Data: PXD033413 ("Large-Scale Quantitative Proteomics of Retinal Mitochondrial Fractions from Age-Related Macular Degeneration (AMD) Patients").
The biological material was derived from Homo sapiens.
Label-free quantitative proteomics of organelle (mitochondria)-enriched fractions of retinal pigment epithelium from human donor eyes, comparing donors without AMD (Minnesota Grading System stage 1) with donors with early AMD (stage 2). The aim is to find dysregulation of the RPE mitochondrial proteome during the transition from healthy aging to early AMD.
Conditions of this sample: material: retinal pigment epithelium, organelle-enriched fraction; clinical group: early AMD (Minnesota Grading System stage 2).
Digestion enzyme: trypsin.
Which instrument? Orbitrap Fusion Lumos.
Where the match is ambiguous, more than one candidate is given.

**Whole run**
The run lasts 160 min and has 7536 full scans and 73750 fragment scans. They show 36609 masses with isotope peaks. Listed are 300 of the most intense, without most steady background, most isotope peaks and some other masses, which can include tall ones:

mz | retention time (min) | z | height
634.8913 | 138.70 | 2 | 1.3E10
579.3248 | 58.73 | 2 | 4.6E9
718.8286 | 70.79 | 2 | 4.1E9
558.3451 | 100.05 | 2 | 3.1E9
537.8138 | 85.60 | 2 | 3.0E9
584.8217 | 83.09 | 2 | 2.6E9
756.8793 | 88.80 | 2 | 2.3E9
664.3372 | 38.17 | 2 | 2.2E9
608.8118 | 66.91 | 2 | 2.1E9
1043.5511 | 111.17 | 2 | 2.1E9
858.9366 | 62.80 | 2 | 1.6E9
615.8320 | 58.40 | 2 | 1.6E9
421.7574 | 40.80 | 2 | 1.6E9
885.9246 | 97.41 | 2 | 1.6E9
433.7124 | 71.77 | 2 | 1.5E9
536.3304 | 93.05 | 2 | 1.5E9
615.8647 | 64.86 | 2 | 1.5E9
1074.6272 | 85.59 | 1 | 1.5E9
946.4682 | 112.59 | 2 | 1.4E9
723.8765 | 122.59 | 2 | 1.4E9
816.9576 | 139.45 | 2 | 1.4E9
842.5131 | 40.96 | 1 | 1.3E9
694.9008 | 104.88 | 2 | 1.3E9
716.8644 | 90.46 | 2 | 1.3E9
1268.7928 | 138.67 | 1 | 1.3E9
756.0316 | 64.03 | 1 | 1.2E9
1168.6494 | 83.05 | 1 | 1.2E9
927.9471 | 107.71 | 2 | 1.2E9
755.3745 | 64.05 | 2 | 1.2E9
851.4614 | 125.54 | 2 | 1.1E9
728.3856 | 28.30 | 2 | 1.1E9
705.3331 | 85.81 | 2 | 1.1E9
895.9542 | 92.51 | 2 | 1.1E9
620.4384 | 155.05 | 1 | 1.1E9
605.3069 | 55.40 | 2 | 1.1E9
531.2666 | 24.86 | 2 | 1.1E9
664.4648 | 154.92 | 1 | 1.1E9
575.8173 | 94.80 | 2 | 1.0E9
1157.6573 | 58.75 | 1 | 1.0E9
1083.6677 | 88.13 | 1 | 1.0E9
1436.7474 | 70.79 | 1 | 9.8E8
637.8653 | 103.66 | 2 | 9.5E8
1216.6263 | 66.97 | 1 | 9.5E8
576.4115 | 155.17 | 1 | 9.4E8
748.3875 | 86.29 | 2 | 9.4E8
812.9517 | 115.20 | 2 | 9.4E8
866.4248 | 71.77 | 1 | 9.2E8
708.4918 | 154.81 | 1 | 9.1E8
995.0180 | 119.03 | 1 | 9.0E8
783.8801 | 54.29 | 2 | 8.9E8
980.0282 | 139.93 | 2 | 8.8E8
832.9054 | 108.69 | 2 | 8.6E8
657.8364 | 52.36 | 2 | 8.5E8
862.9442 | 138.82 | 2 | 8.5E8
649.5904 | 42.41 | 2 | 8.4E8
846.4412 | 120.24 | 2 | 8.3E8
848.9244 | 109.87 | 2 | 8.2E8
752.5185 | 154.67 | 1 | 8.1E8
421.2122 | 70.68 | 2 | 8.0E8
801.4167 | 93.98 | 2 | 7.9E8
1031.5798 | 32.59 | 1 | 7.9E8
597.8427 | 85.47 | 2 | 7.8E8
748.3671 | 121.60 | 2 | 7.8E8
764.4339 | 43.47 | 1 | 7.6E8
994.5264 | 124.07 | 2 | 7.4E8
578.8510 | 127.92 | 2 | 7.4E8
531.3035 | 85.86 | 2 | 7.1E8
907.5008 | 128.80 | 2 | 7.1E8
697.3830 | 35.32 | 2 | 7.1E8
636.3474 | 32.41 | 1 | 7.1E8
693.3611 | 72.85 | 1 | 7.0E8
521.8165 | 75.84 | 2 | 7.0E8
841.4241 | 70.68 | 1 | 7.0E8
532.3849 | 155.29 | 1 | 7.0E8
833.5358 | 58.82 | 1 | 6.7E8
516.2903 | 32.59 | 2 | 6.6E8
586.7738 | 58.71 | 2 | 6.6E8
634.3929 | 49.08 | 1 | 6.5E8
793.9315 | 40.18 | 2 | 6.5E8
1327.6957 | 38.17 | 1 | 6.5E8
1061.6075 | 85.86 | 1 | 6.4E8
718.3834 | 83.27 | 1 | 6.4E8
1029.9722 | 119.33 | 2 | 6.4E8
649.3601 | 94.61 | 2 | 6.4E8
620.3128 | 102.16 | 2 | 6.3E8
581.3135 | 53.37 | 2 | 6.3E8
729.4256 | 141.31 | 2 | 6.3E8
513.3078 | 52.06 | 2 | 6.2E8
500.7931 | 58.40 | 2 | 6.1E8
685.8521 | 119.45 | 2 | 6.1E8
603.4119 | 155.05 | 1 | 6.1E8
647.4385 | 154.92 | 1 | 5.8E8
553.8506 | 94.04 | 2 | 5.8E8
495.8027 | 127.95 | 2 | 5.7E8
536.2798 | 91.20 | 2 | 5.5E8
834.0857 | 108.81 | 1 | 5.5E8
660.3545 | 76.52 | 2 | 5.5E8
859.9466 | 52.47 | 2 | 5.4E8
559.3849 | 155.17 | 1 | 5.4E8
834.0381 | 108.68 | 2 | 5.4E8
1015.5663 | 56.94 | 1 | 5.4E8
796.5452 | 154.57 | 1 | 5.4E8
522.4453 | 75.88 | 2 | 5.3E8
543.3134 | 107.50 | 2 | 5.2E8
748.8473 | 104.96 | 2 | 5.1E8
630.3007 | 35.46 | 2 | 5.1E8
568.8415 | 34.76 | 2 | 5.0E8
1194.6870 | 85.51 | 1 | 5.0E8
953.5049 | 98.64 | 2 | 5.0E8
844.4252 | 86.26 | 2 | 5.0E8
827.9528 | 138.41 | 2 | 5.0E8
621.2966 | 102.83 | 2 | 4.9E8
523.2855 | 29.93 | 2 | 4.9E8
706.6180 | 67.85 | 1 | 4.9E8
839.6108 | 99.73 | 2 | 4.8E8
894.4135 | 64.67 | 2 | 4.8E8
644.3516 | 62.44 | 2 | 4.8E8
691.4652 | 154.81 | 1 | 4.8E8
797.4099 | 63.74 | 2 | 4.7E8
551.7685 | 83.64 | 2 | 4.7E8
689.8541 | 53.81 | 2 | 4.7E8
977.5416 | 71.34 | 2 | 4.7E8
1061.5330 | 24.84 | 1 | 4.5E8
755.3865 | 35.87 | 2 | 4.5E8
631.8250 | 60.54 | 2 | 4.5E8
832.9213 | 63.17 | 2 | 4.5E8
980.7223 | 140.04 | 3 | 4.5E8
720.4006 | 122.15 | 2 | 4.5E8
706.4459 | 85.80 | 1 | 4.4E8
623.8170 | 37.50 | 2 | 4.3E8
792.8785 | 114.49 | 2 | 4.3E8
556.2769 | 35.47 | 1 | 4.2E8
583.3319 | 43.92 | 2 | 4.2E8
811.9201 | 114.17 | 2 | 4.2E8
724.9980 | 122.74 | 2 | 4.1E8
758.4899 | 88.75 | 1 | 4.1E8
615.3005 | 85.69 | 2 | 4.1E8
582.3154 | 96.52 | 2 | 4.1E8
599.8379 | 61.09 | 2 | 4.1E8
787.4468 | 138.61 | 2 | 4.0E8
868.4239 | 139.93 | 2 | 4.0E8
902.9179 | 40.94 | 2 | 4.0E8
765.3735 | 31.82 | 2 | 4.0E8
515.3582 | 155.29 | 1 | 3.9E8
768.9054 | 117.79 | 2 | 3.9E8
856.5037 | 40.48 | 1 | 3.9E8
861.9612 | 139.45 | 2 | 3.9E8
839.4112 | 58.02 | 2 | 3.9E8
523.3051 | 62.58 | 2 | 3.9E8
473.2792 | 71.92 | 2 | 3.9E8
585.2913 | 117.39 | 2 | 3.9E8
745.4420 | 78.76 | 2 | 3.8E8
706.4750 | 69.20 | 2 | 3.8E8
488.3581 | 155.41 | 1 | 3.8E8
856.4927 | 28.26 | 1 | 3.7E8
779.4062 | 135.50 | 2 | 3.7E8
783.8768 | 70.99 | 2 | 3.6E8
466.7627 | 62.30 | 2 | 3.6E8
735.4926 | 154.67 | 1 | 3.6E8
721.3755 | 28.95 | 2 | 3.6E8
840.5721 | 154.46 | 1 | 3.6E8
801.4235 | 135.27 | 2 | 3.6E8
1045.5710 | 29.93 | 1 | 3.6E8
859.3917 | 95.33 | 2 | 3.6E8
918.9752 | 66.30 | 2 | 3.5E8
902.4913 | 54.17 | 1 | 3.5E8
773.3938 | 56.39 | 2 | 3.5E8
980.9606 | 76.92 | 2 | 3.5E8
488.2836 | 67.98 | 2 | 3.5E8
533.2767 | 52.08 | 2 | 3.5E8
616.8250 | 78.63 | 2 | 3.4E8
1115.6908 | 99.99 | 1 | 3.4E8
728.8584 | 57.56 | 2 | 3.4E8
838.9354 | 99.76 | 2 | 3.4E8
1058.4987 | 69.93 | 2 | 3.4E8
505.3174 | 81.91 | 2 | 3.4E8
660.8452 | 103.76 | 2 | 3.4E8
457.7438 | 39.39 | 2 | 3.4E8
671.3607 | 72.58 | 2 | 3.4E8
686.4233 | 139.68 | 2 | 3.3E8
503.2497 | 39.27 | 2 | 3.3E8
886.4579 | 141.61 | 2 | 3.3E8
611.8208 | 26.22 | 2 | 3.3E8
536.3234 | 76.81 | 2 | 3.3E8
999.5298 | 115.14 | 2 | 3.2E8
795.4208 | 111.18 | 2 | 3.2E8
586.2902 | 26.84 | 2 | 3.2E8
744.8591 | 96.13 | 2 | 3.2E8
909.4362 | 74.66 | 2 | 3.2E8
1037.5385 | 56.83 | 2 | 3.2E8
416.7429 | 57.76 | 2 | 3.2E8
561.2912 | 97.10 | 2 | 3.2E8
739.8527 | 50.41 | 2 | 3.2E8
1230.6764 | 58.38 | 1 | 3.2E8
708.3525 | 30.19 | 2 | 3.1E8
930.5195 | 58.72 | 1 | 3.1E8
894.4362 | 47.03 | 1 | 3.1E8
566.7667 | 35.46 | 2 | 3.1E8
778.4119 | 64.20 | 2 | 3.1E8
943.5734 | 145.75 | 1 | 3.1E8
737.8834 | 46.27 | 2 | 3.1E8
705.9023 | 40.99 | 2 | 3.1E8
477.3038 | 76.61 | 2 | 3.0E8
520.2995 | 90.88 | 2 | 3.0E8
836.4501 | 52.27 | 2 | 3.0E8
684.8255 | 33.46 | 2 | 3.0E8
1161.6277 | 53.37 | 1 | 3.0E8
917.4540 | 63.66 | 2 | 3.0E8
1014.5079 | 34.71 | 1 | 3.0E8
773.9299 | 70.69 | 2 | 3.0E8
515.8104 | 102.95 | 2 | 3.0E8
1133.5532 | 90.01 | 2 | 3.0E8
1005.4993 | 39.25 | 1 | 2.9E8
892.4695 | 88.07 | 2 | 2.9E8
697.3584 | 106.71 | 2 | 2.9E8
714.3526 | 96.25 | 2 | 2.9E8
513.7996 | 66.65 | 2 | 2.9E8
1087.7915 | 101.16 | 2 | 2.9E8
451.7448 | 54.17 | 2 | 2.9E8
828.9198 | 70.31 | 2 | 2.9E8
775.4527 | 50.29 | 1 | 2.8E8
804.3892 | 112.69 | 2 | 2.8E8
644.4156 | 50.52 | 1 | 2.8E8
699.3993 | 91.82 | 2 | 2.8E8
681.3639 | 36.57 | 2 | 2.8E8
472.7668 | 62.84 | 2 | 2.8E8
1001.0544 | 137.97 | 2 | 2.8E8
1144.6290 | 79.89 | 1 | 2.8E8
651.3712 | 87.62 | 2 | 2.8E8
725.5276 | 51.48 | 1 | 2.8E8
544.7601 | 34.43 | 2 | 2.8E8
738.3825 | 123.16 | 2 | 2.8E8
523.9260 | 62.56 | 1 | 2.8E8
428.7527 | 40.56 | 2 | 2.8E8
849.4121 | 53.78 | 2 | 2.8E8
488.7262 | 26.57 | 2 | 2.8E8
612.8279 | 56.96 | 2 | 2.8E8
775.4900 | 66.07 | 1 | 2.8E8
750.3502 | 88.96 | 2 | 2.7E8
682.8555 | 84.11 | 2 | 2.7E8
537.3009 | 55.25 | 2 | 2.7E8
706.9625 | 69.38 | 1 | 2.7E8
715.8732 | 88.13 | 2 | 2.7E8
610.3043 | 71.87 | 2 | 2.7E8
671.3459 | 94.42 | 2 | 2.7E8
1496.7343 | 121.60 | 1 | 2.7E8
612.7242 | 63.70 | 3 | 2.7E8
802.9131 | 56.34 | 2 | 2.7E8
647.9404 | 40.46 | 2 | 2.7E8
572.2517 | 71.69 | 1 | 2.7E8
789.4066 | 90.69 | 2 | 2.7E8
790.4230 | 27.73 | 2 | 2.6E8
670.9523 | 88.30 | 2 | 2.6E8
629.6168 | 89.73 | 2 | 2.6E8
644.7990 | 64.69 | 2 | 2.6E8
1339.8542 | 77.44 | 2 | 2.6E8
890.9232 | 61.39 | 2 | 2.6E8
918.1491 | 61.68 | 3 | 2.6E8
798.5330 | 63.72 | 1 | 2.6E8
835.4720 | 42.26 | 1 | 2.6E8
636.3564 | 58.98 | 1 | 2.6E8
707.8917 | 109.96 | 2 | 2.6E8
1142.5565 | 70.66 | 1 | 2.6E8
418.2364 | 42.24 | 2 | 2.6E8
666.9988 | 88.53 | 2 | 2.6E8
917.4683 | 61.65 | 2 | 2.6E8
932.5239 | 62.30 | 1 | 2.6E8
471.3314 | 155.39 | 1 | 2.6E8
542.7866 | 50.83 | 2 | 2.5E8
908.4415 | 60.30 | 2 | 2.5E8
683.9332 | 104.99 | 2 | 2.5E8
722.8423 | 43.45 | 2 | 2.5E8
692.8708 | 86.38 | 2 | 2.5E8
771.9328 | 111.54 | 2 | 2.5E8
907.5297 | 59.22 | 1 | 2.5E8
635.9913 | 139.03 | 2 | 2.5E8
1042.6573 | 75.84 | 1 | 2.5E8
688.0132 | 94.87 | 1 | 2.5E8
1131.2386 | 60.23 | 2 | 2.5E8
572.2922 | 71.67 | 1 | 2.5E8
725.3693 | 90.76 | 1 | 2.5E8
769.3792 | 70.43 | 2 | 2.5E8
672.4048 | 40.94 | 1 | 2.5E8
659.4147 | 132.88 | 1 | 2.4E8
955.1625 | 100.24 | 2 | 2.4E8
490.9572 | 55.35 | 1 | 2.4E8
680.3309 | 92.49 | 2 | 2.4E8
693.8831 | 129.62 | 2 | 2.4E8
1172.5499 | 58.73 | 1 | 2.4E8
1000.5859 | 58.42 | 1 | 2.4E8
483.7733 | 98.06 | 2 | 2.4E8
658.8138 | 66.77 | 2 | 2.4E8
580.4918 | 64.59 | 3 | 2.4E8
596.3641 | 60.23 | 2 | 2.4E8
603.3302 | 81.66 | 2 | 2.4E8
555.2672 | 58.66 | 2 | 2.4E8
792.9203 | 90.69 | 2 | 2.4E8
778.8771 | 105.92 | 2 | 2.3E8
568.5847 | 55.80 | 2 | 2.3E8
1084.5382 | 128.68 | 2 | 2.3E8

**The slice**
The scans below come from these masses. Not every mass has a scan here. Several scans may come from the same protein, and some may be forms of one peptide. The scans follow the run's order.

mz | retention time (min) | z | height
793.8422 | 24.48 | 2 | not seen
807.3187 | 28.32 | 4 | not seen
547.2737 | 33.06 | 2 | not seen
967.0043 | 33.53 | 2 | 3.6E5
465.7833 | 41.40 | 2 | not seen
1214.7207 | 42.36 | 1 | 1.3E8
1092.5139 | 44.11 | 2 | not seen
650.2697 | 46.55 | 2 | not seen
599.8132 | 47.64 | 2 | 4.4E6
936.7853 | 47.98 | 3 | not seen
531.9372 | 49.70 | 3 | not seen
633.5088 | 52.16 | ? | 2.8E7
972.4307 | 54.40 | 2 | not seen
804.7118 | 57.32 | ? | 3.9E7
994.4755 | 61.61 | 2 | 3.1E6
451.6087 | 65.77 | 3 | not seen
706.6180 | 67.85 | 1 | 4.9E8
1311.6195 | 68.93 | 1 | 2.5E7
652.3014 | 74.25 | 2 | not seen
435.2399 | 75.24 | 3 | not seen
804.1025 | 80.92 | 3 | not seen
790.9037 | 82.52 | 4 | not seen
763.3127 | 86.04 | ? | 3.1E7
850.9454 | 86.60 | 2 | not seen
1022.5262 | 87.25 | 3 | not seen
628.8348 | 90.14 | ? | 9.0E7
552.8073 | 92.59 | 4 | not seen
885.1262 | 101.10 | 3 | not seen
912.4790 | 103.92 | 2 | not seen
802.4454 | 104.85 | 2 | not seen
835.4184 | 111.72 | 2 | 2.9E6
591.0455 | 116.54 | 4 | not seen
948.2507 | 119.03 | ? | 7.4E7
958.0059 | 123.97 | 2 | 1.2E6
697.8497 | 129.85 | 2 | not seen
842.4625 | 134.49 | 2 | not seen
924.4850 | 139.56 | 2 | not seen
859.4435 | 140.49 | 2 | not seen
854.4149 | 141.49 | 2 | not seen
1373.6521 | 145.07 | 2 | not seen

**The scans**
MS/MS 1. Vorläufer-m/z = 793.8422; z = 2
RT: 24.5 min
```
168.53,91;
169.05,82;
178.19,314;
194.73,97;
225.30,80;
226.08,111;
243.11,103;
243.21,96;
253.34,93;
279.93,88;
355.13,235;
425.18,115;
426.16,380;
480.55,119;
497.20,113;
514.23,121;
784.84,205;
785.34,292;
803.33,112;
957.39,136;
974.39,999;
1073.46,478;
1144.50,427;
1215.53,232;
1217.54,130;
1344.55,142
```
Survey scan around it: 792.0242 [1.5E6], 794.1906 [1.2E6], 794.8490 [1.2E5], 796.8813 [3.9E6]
Putative IDs:
  QNEAAVGNC(+57.02)AEHMR (prob. 0.90)
From: Coiled-coil-helix-coiled-coil-helix domain-containing protein 5 (CHCHD5, Q9BSY4)
Fragment ions:
b2-NH3	226.08
b2	243.11
b3-NH3	355.13
b4-H2O	425.18
b4-NH3	426.16
b5-NH3	497.20
b5	514.23
prec-H2O^2	784.84
prec-NH3^2	785.34
y6	803.33
y8	974.39
y9	1073.46
y10	1144.50
y11	1215.53

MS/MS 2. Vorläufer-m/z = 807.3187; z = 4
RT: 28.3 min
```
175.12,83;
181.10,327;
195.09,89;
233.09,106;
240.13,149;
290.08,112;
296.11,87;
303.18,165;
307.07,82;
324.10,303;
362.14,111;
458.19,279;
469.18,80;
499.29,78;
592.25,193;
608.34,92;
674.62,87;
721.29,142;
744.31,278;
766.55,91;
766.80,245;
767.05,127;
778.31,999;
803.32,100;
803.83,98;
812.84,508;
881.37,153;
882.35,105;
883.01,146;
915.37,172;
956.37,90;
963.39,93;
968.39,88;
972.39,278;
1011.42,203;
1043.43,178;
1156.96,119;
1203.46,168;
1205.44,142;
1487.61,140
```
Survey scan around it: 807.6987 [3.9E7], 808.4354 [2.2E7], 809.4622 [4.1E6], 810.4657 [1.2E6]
Putative IDs:
  YC(+57.02)EKDDFSC(+57.02)PYHHGNLC(+57.02)AGHGEC(+57.02)EAGR (prob. 0.99)
From: Integrin beta-8 (ITGB8, P26012)
Fragment ions:
y1	175.12
int(HG)	195.09
int(C(+57.02)E)	290.08
a2	296.11
y3	303.18
b2	324.10
y8^2	458.19
y5	592.25
y18^3	674.62
y6	721.29
y14^2	744.31
y26^4	766.55
y26^4 13C	766.80
y26^4 13C2	767.05
y7	778.31
y15-H2O^2	803.83
y15^2	812.84
y16^2	881.37
y8	915.37
y25^3	968.39
y9	972.39
y18^2	1011.42
y10	1043.43
y11	1203.46
y14	1487.61

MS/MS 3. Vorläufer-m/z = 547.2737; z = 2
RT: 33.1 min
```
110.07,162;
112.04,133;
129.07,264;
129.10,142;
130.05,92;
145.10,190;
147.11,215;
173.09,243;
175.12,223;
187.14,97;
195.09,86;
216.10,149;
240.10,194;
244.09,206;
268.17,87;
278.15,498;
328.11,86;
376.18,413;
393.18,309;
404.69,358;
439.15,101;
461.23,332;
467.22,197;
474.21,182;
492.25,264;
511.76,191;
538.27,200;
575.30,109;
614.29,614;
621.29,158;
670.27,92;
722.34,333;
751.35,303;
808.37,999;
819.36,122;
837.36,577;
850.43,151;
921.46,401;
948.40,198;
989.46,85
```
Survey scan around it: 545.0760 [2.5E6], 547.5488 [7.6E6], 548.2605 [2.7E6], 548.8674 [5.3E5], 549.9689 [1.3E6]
Putative IDs:
  ATLGHFYER (prob. 0.99)
From: Inositol 1,4,5-trisphosphate receptor-interacting protein (ITPRIP, Q8IWB1)
Fragment ions:
H immonium	110.07
a2	145.10
b2	173.09
y1	175.12
int(GH)	195.09
b3-H2O	268.17
y5^2	376.18
y6^2	404.69
y7^2	461.23
y3	467.22
y8^2	511.76
prec-H2O^2	538.27
y4	614.29
y5	751.35
y6	808.37
y7	921.46

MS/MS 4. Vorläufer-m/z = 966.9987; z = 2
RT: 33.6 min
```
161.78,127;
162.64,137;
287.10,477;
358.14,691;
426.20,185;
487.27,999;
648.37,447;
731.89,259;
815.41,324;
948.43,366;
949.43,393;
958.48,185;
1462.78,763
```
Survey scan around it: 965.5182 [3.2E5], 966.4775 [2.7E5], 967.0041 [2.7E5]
Putative IDs:
  DGNAIPLSHDHKPYQLK (prob. 0.90)
From: Protein phosphatase 1L (PPM1L, Q5SGD2)
Fragment ions:
b3	287.10
b4	358.14
y5	648.37
y12^2	731.89
prec-NH3^2	958.48
y12	1462.78

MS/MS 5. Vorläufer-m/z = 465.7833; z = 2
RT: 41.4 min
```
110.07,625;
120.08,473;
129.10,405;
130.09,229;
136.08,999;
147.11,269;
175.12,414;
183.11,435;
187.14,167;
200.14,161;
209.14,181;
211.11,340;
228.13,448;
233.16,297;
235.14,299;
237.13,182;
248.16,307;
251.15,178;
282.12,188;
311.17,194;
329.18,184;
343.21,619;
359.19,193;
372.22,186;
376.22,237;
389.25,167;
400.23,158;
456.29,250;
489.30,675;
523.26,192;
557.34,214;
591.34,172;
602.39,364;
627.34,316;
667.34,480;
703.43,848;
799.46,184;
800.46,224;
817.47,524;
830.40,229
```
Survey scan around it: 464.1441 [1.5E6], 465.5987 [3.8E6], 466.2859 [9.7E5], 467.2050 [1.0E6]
Putative IDs:
  LNTLLQTK (prob. 0.99)
From: Neurobeachin-like protein 1 (NBEAL1, Q6ZS30)
Fragment ions:
y1-H2O	129.10
y1-NH3	130.09
y1	147.11
a2	200.14
b2-NH3	211.11
b2	228.13
y2	248.16
b3-H2O	311.17
b3	329.18
y3-NH3	359.19
y3	376.22
y7-H2O^2	400.23
y4	489.30
y5	602.39
y6	703.43
y7-H2O	799.46
y7-NH3	800.46
y7	817.47

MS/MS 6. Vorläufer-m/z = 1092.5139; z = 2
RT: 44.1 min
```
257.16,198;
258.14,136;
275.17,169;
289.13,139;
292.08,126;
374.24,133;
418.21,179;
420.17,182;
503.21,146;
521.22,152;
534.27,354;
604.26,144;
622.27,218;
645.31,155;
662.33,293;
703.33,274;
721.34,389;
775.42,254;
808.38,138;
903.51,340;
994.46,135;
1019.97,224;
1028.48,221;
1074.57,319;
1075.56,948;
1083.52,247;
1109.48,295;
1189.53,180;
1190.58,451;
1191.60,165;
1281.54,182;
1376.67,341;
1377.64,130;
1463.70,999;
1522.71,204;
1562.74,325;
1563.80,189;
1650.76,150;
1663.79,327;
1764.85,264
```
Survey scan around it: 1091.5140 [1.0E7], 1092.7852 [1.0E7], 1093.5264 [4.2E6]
Putative IDs:
  KC(+57.02)MTTVSWDGDKLQC(+57.02)VQK (prob. 0.99)
From: Retinol-binding protein 1 (RBP1, P09455)
Fragment ions:
y2-H2O	257.16
y2-NH3	258.14
y2	275.17
b2	289.13
int(C(+57.02)M)	292.08
y3	374.24
b3	420.17
b4-H2O	503.21
b4	521.22
y4	534.27
b5-H2O	604.26
b5	622.27
y5-NH3	645.31
y5	662.33
b6-H2O	703.33
b6	721.34
y6	775.42
b7	808.38
y7	903.51
b8	994.46
y17-NH3^2	1019.97
y17^2	1028.48
y9	1075.56
prec-H2O^2	1083.52
b9	1109.48
y10	1190.58
b11	1281.54
y11	1376.67
y12	1463.70
b13	1522.71
y13	1562.74
b14	1650.76
y14	1663.79
y15	1764.85

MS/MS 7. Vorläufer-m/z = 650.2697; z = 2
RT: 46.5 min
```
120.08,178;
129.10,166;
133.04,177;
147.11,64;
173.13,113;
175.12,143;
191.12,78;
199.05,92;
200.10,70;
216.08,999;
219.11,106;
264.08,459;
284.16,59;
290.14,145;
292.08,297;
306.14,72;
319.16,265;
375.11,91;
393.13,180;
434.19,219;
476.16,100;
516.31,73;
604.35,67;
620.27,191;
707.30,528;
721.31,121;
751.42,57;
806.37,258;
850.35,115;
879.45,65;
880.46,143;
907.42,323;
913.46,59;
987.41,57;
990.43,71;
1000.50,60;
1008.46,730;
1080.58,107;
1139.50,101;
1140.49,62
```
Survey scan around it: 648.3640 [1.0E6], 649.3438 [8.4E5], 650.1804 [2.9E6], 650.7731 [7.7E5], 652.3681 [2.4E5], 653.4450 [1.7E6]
Putative IDs:
  C(+57.02)MTTVSWDGDK (prob. 0.99)
From: Retinol-binding protein 1 (RBP1, P09455)
Fragment ions:
y1-H2O	129.10
a1	133.04
y1	147.11
a2	264.08
b2	292.08
y3	319.16
b3-H2O	375.11
b3	393.13
y4	434.19
b4-H2O	476.16
y5	620.27
y6	707.30
y7	806.37
y8	907.42
y9	1008.46
y10	1139.50

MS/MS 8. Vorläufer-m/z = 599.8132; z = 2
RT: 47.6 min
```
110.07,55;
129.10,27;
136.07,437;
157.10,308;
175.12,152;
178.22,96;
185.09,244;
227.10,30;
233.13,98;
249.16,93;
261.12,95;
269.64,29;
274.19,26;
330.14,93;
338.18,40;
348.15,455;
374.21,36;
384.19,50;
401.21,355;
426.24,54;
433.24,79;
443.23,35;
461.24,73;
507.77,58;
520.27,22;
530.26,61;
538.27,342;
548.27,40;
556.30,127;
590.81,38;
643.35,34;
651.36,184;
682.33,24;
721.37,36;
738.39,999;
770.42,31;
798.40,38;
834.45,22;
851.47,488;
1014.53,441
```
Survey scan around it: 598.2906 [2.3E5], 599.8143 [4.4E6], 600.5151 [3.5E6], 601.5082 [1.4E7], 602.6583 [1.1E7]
Putative IDs:
  SPYISIHPER (prob. 0.99)
From: Integrin beta-8 (ITGB8, P26012)
Fragment ions:
H immonium	110.07
Y immonium	136.07
a2	157.10
y1	175.12
b2	185.09
int(PE)	227.10
int(PY-CO)	233.13
int(PY)	261.12
b3-H2O	330.14
int(SIH)	338.18
b3	348.15
int(PYI)	374.21
y3-NH3	384.19
y3	401.21
y7^2	426.24
a4	433.24
b4-H2O	443.23
b4	461.24
y8^2	507.77
b5-H2O	530.26
y4	538.27
b5	548.27
y9^2	556.30
prec-H2O^2	590.81
b6-H2O	643.35
y5	651.36
y6-NH3	721.37
y6	738.39
y7-NH3	834.45
y7	851.47
y8	1014.53

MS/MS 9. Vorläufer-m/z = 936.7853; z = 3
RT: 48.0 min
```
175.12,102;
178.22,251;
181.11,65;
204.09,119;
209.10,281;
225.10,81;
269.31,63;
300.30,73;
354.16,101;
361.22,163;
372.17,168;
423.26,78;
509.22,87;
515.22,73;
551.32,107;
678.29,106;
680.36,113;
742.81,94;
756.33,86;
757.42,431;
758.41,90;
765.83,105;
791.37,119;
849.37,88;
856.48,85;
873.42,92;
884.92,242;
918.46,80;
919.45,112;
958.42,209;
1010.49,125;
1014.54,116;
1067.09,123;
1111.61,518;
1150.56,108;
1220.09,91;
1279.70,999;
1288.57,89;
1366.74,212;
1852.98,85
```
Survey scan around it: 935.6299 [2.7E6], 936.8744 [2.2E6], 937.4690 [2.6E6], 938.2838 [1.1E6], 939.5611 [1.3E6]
Putative IDs:
  HAYHTYGQPYSHSPAPSAVPALDSVR (prob. 0.90)
From: WD repeat-containing protein 81 (WDR81, Q562E7)
Fragment ions:
y1	175.12
a2	181.11
b2	209.10
int(SH)	225.10
b3-H2O	354.16
y3	361.22
b3	372.17
b4	509.22
b13-H2O^2	756.33
y7	757.42
b15^2	849.37
y8	856.48
b8	958.42
y10	1014.54
y11	1111.61
y22^2	1150.56
y13	1279.70
y14	1366.74

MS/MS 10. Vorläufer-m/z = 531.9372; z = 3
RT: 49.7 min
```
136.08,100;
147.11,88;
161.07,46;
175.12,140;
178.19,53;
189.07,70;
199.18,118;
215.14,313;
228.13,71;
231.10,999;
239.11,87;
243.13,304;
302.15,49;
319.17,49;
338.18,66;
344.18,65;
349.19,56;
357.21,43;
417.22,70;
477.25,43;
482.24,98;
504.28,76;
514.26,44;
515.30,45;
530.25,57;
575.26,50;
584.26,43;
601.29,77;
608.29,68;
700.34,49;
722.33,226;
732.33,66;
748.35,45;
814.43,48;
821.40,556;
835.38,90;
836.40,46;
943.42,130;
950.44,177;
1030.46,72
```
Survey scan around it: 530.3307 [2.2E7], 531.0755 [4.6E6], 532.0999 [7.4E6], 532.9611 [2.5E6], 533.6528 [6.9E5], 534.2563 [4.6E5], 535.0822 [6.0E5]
Putative IDs:
  LLSLHSPNSYYGSR (prob. 0.99)
From: Neurobeachin-like protein 1 (NBEAL1, Q6ZS30)
Fragment ions:
Y immonium	136.08
y1	175.12
a2	199.18
y3	319.17
y4	482.24
y10-H2O^2	575.26
y10^2	584.26
y6	732.33
y8	943.42
y9	1030.46

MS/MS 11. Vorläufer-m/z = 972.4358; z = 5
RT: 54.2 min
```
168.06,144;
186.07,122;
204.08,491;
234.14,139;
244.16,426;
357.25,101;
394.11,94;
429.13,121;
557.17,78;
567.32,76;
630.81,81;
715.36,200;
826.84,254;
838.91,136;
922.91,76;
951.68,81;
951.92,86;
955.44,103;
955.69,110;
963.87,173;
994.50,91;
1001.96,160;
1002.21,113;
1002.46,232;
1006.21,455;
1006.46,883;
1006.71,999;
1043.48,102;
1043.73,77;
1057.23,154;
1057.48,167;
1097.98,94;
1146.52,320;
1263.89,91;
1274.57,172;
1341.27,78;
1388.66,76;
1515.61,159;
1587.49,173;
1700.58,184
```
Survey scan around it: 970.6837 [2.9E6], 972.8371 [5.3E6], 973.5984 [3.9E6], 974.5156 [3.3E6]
Putative IDs: no reliable match

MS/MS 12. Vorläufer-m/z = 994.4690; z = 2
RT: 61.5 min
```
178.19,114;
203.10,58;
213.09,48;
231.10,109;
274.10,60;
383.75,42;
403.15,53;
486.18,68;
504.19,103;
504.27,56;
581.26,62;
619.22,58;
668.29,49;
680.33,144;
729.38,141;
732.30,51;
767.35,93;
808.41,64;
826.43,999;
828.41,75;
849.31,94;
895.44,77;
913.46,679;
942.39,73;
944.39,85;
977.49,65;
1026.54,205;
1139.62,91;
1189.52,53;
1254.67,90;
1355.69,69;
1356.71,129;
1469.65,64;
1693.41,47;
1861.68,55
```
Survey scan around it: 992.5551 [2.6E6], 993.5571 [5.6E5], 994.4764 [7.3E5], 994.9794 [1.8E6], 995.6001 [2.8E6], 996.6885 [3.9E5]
Putative IDs:
  TESGEETDLISPPQEEVK (prob. 0.99)
From: Trans-Golgi network integral membrane protein 2 (TGOLN2, O43493)
Fragment ions:
a2	203.10
b2-H2O	213.09
b2	231.10
int(ESG)	274.10
int(ESGE)	403.15
b5-H2O	486.18
b5	504.19
y4	504.27
int(PPQEE)	581.26
int(PPQEEV)	680.33
y6	729.38
y7-H2O	808.41
y7	826.43
b8	849.31
y8-H2O	895.44
y8	913.46
b9-H2O	944.39
y9	1026.54
y10	1139.62
y11	1254.67
y12	1355.69

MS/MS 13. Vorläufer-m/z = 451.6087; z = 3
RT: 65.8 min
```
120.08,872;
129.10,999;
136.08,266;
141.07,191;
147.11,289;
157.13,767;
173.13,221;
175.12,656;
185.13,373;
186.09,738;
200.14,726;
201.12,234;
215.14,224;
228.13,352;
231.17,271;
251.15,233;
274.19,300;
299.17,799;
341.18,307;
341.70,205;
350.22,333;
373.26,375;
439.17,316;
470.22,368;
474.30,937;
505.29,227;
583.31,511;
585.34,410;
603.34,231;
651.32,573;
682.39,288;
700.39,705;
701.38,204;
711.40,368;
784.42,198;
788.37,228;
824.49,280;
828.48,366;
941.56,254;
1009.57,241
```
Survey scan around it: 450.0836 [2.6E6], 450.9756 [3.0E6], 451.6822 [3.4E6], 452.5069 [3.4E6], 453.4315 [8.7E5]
Putative IDs:
  IANLLKPDKEIV (prob. 0.99)
From: Retinol-binding protein 1 (RBP1, P09455)
Fragment ions:
a2	157.13
b2	185.13
y2	231.17
b3	299.17
int(KPD)	341.18
int(PDKE)	470.22
int(PDKEI)	583.31
y5	603.34
y6	700.39
y7	828.48
y8	941.56

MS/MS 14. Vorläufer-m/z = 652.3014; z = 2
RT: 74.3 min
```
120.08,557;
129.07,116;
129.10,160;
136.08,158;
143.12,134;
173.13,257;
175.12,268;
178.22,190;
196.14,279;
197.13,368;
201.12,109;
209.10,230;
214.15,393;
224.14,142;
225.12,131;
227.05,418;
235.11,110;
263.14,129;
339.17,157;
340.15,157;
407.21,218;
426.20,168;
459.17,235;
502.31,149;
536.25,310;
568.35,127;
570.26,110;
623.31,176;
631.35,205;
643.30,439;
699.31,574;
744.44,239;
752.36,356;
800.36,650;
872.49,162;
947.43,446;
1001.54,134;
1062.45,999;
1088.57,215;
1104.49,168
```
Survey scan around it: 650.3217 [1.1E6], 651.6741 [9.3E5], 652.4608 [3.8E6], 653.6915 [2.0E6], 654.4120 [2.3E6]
Putative IDs:
  QLDFTYEMTR (prob. 0.99)
From: WD repeat-containing protein 81 (WDR81, Q562E7)
Fragment ions:
F immonium	120.08
Y immonium	136.08
y1	175.12
a2	214.15
b2-H2O	224.14
b2-NH3	225.12
b3-H2O	339.17
b3-NH3	340.15
y3	407.21
y4	536.25
prec-H2O^2	643.30
y5	699.31
y6	800.36
y7	947.43
y8	1062.45
Further peaks fit a co-eluting peptide: HATALEELSEQLEQAKR, 3+, precursor 651.67. Ions: b2 209.10, y4 502.31, b6 623.31, y5 631.35, y6 744.44, b7 752.36, y7 872.49, y8 1001.54, y9 1088.57

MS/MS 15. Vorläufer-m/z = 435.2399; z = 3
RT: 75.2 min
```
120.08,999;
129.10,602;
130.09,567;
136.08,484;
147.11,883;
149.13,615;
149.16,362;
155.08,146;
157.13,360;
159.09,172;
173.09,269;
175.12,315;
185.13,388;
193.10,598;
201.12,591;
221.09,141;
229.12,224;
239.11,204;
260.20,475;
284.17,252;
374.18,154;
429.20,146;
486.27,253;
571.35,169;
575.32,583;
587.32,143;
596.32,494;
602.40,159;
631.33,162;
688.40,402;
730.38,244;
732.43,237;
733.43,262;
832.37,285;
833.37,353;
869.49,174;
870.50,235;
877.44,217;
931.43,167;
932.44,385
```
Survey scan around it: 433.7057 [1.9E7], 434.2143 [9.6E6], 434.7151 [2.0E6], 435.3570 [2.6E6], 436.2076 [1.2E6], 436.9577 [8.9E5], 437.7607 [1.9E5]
Putative IDs:
  IGYTHMLEVLK (prob. 0.90)
From: Neurobeachin-like protein 1 (NBEAL1, Q6ZS30)
Fragment ions:
y1-H2O	129.10
y1-NH3	130.09
Y immonium	136.08
y1	147.11
y2	260.20
int(MLE)	374.18
y6	732.43
y7	869.49

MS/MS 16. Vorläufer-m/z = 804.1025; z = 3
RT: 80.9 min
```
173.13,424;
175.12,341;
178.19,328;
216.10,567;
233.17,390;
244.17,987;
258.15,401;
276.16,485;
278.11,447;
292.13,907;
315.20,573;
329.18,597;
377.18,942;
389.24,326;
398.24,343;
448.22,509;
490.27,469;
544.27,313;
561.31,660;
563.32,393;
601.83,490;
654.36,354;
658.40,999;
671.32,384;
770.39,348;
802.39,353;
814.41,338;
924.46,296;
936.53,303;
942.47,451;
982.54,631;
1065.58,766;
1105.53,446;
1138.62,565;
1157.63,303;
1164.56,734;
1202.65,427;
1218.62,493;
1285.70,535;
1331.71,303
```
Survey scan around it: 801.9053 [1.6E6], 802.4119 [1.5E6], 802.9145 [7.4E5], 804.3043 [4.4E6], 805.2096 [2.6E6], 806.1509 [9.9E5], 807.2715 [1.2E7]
Putative IDs:
  PPRPPLPNQQFGVSLQHLQEK (prob. 0.90)
From: Rho GTPase-activating protein 1 (ARHGAP1, Q07960)
Fragment ions:
y2-H2O	258.15
y2	276.16
int(SLQ)	329.18
y10-NH3^2	561.31
b10^2	563.32
y5	654.36
b6	658.40
y8	982.54
y10	1138.62
y11	1285.70

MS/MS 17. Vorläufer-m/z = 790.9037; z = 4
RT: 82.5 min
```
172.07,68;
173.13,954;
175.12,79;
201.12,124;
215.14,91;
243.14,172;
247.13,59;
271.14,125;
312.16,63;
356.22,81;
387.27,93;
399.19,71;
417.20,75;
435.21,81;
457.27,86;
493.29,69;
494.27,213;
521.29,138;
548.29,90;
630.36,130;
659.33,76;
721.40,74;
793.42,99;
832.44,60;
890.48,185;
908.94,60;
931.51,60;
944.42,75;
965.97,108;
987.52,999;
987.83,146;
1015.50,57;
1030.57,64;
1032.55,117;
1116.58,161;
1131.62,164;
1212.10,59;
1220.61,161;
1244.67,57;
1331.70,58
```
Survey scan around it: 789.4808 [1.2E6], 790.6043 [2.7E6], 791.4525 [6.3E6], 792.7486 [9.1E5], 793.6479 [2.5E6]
Putative IDs:
  SLGNVIHPDVVVNGGQDQSKEPPYGADVLR (prob. 0.99)
From: Isoleucine--tRNA ligase, mitochondrial (IARS2, Q9NSE4)
Fragment ions:
int(GN)	172.07
a2	173.13
y1	175.12
b2	201.12
int(GNV)	271.14
y3	387.27
y9^2	494.27
y6	630.36
b7	721.40
y7	793.42
y8	890.48
y17^2	908.94
y18^2	965.97
y9	987.52
y19^2	1015.50
b10	1032.55
y10	1116.58
b11	1131.62
y23-NH3^2	1212.10
y23^2	1220.61
y11	1244.67
y12	1331.70

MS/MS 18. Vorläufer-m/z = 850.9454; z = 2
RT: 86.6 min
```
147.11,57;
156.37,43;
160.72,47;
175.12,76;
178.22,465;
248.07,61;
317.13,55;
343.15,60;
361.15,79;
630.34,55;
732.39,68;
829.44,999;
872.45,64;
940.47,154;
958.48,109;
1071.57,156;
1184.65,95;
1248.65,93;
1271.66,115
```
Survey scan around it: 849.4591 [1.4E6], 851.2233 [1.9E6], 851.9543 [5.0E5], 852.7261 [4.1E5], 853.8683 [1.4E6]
Putative IDs:
  IGVC(+57.02)SLLEPPSQATTK (prob. 0.90)
From: WD repeat-containing protein 81 (WDR81, Q562E7)
Fragment ions:
y1	147.11
int(GVC(+57.02))	317.13
int(C(+57.02)SL)	361.15
b6	630.34
y7	732.39
y8	829.44
b8	872.45
y9-H2O	940.47
y9	958.48
y10	1071.57
y11	1184.65
y12	1271.66

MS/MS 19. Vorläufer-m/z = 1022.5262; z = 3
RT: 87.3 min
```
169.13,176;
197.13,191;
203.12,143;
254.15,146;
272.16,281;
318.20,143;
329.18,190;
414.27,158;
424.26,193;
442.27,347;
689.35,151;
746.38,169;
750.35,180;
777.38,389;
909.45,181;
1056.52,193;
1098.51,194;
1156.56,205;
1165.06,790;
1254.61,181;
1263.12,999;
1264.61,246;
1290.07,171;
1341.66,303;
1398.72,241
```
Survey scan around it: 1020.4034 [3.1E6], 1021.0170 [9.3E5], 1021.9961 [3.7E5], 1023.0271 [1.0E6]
Putative IDs:
  SAILGVPVPEGLDKGDRPHAYFGPEASASK (prob. 0.90)
From: Alpha-N-acetylgalactosaminide alpha-2,6-sialyltransferase 2 (ST6GALNAC2, Q9UJ37)
Fragment ions:
int(VP-CO)	169.13
int(VP)	197.13
b3-H2O	254.15
b3	272.16
a5	414.27
b5-H2O	424.26
b5	442.27
y7	689.35
y8	746.38
y17^2	909.45
y10	1056.52
y22-NH3^2	1156.56
y22^2	1165.06
y24-NH3^2	1254.61
y24^2	1263.12
y12	1264.61

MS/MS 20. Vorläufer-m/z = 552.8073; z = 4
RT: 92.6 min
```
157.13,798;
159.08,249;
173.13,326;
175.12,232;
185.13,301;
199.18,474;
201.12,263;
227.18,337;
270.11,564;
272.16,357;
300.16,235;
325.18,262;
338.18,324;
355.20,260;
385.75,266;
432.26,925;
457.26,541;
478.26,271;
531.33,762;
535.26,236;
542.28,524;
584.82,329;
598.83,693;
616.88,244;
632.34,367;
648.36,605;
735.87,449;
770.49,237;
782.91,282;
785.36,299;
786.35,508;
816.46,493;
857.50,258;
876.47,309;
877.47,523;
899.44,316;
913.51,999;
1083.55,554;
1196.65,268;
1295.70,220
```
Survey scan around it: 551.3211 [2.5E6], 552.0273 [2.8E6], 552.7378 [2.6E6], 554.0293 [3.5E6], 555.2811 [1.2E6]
Putative IDs:
  KWRPIASDEIVPGDIVSIGR (prob. 0.90)
From: Endoplasmic reticulum transmembrane helix translocase (ATP13A1, Q9HD20)
Fragment ions:
int(IA-CO)	157.13
int(AS)	159.08
int(SI-CO)	173.13
y1	175.12
int(IA)	185.13
int(SI)	201.12
int(PGD)	270.11
int(IAS)	272.16
y4	432.26
y9^2	457.26
y5	531.33
b9^2	542.28
b10^2	598.83
b11^2	648.36
b14^2	782.91
y8	816.46
y9	913.51
b9	1083.55
b10	1196.65
b11	1295.70

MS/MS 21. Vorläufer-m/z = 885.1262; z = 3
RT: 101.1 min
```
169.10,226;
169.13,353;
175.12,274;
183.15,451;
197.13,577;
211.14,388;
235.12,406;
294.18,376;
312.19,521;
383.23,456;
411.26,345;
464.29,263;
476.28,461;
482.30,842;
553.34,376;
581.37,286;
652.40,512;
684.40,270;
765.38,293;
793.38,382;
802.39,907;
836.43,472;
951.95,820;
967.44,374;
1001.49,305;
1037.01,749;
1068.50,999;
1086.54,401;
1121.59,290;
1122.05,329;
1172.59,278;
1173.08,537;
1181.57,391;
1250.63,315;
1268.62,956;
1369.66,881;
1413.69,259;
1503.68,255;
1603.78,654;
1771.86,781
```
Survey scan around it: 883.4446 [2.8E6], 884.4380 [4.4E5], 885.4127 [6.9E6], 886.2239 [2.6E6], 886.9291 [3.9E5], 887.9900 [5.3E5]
Putative IDs:
  VPLTAVAVMPAPHTSITMASSDSTLR (prob. 0.99)
From: WD repeat-containing protein 81 (WDR81, Q562E7)
Fragment ions:
int(PA)	169.10
a2	169.13
y1	175.12
int(PL-CO)	183.15
b2	197.13
int(PL)	211.14
int(PH)	235.12
int(PLT-H2O)	294.18
int(PLT)	312.19
int(PLTA)	383.23
b4	411.26
b5-H2O	464.29
y4	476.28
b5	482.30
b6	581.37
b7	652.40
y7	765.38
y15-H2O^2	793.38
y15^2	802.39
y18^2	951.95
y9	967.44
y19^2	1001.49
y20^2	1037.01
y10	1068.50
y21^2	1086.54
y22^2	1122.05
y23^2	1172.59
y23^2 13C	1173.08
y11	1181.57
y12	1268.62
y13	1369.66
y15	1603.78
y17	1771.86

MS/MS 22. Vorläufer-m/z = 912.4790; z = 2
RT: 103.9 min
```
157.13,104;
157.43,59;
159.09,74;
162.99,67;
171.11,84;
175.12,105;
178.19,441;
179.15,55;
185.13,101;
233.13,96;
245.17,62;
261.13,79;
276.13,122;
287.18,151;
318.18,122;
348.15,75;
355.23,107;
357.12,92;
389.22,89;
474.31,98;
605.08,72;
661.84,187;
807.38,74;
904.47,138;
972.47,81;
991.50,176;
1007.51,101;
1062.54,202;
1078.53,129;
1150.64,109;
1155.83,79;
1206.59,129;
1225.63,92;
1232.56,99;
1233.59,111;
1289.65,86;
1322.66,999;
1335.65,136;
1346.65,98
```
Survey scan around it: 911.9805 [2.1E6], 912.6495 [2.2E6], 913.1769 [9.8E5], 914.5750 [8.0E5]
Putative IDs:
  ALLGFPYASSGENTGIVK (prob. 0.90)
From: Protein sel-1 homolog 3 (SEL1L3, Q68CR1)
Fragment ions:
a2	157.13
int(LG)	171.11
b2	185.13
int(PY-CO)	233.13
int(PY)	261.13
int(LGF)	318.18
b4	355.23
y13^2	661.84
y9	904.47
y10	991.50
b10	1007.51
y11	1062.54
y12	1225.63
y13	1322.66

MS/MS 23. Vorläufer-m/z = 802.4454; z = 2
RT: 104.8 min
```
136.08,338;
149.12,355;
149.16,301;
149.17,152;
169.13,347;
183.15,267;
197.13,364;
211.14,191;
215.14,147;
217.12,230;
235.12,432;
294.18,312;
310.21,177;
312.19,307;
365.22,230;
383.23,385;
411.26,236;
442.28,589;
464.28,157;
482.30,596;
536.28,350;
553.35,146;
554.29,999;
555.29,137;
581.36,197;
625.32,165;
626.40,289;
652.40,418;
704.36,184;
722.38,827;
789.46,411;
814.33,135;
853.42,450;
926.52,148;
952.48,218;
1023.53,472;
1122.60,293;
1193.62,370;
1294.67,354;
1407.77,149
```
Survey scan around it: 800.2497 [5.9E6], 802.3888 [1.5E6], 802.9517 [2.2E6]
Compared with scan 21, this peptide measures about 1049.48 Da lighter. Shared peaks include scan 21's b2, b4, b5, b6 and b7. Shifted by that mass: scan 21's y15 to 554.29 (y5 here), y17 to 722.38 (y7 here).
Putative IDs:
  VPLTAVAVMPAPHTSI (prob. 0.99)
From: WD repeat-containing protein 81 (WDR81, Q562E7)
Fragment ions:
a2	169.13
int(PL-CO)	183.15
b2	197.13
int(PL)	211.14
int(LT)	215.14
int(PH)	235.12
int(PLT-H2O)	294.18
b3	310.21
int(PLT)	312.19
int(PLTA)	383.23
b4	411.26
b5-H2O	464.28
b5	482.30
y5-H2O	536.28
y5	554.29
b6	581.36
y6	625.32
b7	652.40
y7-H2O	704.36
y7	722.38
y8	853.42
y9	952.48
y10	1023.53
y11	1122.60
y12	1193.62
y13	1294.67
y14	1407.77

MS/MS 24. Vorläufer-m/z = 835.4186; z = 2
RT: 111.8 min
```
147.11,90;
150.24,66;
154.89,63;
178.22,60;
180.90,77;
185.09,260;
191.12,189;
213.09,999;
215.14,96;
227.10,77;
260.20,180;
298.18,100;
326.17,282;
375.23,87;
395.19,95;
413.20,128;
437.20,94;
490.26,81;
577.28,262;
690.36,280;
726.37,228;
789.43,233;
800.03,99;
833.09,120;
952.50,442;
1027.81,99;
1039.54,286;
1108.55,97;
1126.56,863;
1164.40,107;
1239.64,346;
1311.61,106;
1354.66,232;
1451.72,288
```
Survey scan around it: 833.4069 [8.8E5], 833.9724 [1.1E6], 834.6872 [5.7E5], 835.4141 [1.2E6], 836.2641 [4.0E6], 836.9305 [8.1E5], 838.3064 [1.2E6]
Putative IDs:
  FAPDISSYVLSDDIK (prob. 0.99)
From: BLOC-2 complex member HPS3 (HPS3, Q969F9)
Fragment ions:
y1	147.11
int(PD-CO)	185.09
a2	191.12
int(PD)	213.09
y2	260.20
int(PDI)	326.17
y3	375.23
int(PDIS)	413.20
int(SSYV)	437.20
y4	490.26
y5	577.28
y6	690.36
y13^2	726.37
y7	789.43
y8	952.50
y9	1039.54
y10-H2O	1108.55
y10	1126.56
y11	1239.64
y12	1354.66
y13	1451.72

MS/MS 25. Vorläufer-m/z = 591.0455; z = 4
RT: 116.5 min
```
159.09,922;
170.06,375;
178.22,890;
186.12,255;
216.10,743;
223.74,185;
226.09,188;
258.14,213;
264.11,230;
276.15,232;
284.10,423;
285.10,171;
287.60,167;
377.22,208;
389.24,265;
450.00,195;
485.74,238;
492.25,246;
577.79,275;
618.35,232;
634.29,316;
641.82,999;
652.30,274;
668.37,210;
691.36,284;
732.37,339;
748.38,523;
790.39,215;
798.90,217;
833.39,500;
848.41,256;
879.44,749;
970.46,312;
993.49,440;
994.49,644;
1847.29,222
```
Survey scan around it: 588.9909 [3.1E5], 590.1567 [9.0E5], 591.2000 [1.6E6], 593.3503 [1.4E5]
Putative IDs:
  TNYSSVLTNVGAALHGFHDVMK (prob. 0.99)
From: Protein phosphatase 1 regulatory subunit 21 (PPP1R21, Q6ZMI0)
Fragment ions:
b2	216.10
y3	377.22
y8^2	485.74
y4	492.25
y10^2	577.79
b6-H2O	634.29
y12^2	641.82
b6	652.30
y13^2	691.36
y14^2	748.38
y15-NH3^2	790.39
y15^2	798.90
y7	833.39
b8-H2O	848.41
y8	970.46

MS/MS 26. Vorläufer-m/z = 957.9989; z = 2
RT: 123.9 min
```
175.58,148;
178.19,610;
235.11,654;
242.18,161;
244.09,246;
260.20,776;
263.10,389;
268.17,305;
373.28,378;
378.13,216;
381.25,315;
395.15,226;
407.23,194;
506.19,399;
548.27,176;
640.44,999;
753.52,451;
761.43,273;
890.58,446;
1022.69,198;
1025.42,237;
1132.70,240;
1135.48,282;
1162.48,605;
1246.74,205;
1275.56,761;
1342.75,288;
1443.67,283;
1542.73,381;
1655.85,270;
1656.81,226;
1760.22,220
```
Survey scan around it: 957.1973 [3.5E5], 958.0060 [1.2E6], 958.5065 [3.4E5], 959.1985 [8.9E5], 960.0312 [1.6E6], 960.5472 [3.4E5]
Putative IDs:
  DFDQYNELHLPAVILK (prob. 0.99)
From: Rho GTPase-activating protein 1 (ARHGAP1, Q07960)
Fragment ions:
a2	235.11
y2-H2O	242.18
int(DQ)	244.09
y2	260.20
b2	263.10
int(PAV)	268.17
y3	373.28
b3	378.13
int(LPAV)	381.25
b4	506.19
y6	640.44
y7	753.52
y8	890.58
b8	1025.42
y10	1132.70
b9	1162.48
y11	1246.74
b10	1275.56
b12	1443.67
b13	1542.73

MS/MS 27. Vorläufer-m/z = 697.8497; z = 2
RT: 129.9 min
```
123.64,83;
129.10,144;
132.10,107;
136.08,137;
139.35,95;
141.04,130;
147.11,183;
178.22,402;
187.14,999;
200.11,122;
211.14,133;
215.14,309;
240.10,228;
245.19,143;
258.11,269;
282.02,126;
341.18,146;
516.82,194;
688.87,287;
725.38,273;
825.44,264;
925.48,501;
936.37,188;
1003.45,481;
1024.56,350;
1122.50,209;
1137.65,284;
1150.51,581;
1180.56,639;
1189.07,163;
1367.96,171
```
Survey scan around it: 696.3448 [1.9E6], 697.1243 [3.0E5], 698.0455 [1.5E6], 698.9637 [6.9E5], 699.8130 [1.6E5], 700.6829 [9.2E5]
Putative IDs:
  TLDSWRDEFLI (prob. 0.80)
From: Ras-related protein Rab-7a (RAB7A, P51149), if the peptide is right
Fragment ions:
y1	132.10
a2	187.14
b2	215.14
y2	245.19
b8	1003.45
b9	1150.51
y9	1180.56

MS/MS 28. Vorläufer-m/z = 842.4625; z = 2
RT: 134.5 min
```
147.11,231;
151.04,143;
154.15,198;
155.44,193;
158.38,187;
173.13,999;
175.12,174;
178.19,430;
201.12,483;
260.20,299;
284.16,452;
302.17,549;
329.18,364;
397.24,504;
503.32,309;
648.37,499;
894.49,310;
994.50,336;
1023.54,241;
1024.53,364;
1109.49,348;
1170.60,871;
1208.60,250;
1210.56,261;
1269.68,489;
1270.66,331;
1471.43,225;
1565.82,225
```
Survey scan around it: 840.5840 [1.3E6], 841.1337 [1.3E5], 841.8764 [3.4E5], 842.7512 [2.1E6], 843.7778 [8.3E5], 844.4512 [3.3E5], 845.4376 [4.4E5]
Putative IDs:
  SLTLVFEYLDKDLK (prob. 0.99)
From: Cyclin-dependent kinase 16 (CDK16, Q00536) (or a close relative)
Fragment ions:
y1	147.11
a2	173.13
b2	201.12
y2	260.20
b3-H2O	284.16
b3	302.17
b4-H2O	397.24
y4	503.32
y7	894.49
y8	1023.54
y9	1170.60
y10	1269.68

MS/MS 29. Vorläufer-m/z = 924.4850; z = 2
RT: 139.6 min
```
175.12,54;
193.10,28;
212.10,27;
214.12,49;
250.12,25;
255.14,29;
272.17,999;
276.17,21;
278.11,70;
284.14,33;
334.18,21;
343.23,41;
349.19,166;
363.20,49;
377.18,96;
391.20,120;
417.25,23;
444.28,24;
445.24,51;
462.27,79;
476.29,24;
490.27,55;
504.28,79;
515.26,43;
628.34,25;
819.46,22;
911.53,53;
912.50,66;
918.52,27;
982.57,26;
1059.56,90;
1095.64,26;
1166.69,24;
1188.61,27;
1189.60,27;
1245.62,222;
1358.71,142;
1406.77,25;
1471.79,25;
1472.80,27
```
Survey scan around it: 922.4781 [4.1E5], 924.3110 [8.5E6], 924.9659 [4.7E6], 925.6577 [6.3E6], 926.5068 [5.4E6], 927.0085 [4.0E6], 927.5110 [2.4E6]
Putative IDs:
  VGGYILGEFGNLIAGDPR (prob. 0.99)
From: AP-2 complex subunit alpha-1 (AP2A1, O95782) (or a close relative)
Fragment ions:
y1	175.12
b3	214.12
y2-NH3	255.14
y2	272.17
int(GGY)	278.11
int(GYI)	334.18
a4	349.19
b4	377.18
int(GGYI)	391.20
a5	462.27
b5	490.27
y5	515.26
y6	628.34
y9	912.50
y10	1059.56
y11	1188.61
y12	1245.62
y13	1358.71
y14	1471.79

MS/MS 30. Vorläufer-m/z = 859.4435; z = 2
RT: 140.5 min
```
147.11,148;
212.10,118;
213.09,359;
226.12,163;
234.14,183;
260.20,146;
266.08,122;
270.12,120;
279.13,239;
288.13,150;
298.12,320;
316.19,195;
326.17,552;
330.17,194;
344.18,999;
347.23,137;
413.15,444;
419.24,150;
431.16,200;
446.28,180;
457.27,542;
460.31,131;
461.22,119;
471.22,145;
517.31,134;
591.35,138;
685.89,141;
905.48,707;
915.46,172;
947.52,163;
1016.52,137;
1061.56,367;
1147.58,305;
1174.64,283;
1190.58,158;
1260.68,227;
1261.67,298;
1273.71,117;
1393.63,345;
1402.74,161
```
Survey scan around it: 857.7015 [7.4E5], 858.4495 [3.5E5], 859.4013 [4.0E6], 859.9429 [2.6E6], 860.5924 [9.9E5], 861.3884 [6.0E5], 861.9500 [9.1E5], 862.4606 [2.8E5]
Putative IDs:
  EWDLLNENIMLLSK (prob. 0.99)
From: 26S proteasome non-ATPase regulatory subunit 12 (PSMD12, O00232)
Fragment ions:
y1	147.11
y2	234.14
a2	288.13
b2-H2O	298.12
y3	347.23
b3-H2O	413.15
b3	431.16
y4	460.31
int(LNEN)	471.22
y5	591.35
y8	947.52
y9	1061.56
y10	1174.64
y12	1402.74

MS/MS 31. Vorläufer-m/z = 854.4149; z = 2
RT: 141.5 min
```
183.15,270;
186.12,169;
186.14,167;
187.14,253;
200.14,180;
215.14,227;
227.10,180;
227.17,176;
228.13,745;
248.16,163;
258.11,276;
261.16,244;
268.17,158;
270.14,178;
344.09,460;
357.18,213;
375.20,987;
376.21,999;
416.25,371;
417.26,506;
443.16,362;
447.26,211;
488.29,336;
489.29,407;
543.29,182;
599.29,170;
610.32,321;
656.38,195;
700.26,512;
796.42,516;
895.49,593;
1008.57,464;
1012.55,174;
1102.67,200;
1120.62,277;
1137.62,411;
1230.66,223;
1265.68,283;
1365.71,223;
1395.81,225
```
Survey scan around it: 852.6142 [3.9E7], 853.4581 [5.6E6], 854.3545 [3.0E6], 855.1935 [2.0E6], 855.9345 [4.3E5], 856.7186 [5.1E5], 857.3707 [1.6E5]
Putative IDs:
  C(+39.99)AEVQEIVSVYASAAK (prob. 0.70)
From: Protein sel-1 homolog 3 (SEL1L3, Q68CR1), if the peptide is right
Fragment ions:
y2-H2O	200.14
b3	344.09
int(EVQ)	357.18
b4	443.16
y5	447.26
y6	610.32
b6	700.26
y8	796.42
y9	895.49
y10	1008.57
y11	1137.62
y12	1265.68

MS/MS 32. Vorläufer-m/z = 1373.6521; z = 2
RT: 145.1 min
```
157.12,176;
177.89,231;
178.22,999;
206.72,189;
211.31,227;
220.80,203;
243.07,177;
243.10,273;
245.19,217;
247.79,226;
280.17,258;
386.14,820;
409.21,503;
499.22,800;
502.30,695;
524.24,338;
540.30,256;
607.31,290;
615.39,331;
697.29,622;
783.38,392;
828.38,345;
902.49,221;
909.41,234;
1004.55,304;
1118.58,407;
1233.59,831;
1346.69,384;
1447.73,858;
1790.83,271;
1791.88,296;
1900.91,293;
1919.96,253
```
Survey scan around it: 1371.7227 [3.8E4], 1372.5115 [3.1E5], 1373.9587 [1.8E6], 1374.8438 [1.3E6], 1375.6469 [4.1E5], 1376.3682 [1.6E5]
Putative IDs:
  (+42.01)-MDPLSELQDDLTLDDTSEALNQLK (prob. 0.90)
From: Rho GTPase-activating protein 1 (ARHGAP1, Q07960)
Fragment ions:
b3	386.14
b4	499.22
y4	502.30
int(PLSEL)	540.30
y5	615.39
b6-H2O	697.29
b7	828.38
y8	902.49
y10	1118.58
y11	1233.59
y12	1346.69
y13	1447.73
y16	1790.83
y17-H2O	1900.91

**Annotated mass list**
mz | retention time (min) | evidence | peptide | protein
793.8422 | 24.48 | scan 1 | QNEAAVGNC(+57.02)AEHMR | CHCHD5
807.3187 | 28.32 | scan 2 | YC(+57.02)EKDDFSC(+57.02)PYHHGNLC(+57.02)AGHGEC(+57.02)EAGR | ITGB8
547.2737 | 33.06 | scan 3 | ATLGHFYER | ITPRIP
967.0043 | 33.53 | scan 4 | DGNAIPLSHDHKPYQLK | PPM1L
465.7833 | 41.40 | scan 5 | LNTLLQTK | NBEAL1
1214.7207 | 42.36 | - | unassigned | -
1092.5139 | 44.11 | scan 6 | KC(+57.02)MTTVSWDGDKLQC(+57.02)VQK | RBP1
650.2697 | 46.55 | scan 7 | C(+57.02)MTTVSWDGDK | RBP1
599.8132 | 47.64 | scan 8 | SPYISIHPER | ITGB8
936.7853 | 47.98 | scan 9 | HAYHTYGQPYSHSPAPSAVPALDSVR | WDR81
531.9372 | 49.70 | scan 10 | LLSLHSPNSYYGSR | NBEAL1
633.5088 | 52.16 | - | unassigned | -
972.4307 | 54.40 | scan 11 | unassigned | -
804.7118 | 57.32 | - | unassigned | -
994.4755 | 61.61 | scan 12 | TESGEETDLISPPQEEVK | TGOLN2
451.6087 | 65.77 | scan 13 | IANLLKPDKEIV | RBP1
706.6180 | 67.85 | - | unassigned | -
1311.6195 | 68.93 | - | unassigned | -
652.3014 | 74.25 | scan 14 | QLDFTYEMTR | WDR81
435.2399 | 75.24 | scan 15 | IGYTHMLEVLK | NBEAL1
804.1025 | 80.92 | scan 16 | PPRPPLPNQQFGVSLQHLQEK | ARHGAP1
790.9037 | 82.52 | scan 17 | SLGNVIHPDVVVNGGQDQSKEPPYGADVLR | IARS2
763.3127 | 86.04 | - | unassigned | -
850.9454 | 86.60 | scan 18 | IGVC(+57.02)SLLEPPSQATTK | WDR81
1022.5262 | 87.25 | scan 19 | SAILGVPVPEGLDKGDRPHAYFGPEASASK | ST6GALNAC2
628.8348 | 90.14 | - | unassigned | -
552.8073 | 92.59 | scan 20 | KWRPIASDEIVPGDIVSIGR | ATP13A1
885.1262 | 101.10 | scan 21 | VPLTAVAVMPAPHTSITMASSDSTLR | WDR81
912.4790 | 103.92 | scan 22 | ALLGFPYASSGENTGIVK | SEL1L3
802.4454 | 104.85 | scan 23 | VPLTAVAVMPAPHTSI | WDR81
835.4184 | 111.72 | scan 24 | FAPDISSYVLSDDIK | HPS3
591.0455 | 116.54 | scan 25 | TNYSSVLTNVGAALHGFHDVMK | PPP1R21
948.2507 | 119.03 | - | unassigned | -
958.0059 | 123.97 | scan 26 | DFDQYNELHLPAVILK | ARHGAP1
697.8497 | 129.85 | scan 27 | TLDSWRDEFLI (uncertain) | RAB7A, if the peptide is right
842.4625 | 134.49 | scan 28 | SLTLVFEYLDKDLK | CDK16 (or a close relative)
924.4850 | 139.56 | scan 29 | VGGYILGEFGNLIAGDPR | AP2A1 (or a close relative)
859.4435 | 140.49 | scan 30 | EWDLLNENIMLLSK | PSMD12
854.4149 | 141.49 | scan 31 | C(+39.99)AEVQEIVSVYASAAK (uncertain) | SEL1L3, if the peptide is right
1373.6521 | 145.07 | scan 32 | (+42.01)-MDPLSELQDDLTLDDTSEALNQLK | ARHGAP1

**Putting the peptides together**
- Scans 2 and 8: 2 peptides of Integrin beta-8 (ITGB8, P26012). These scans cover residues 197-206 and 545-571 of its 769 residues.
- Scans 5, 10 and 15: 3 peptides of Neurobeachin-like protein 1 (NBEAL1, Q6ZS30). These scans cover residues 401-411, 1596-1603 and 1979-1992 of its 2694 residues.
- Scans 6, 7 and 13: 3 peptides of Retinol-binding protein 1 (RBP1, P09455). These scans cover residues 33-44 and 82-99 of its 135 residues.
- Scans 9, 14, 18, 21 and 23: 5 peptides of WD repeat-containing protein 81 (WDR81, Q562E7). These scans cover residues 153-178, 412-421, 1740-1765 and 1891-1906 of its 1941 residues.
- Scans 16, 26 and 32: 3 peptides of Rho GTPase-activating protein 1 (ARHGAP1, Q07960). These scans cover residues 1-24, 232-252 and 304-319 of its 439 residues.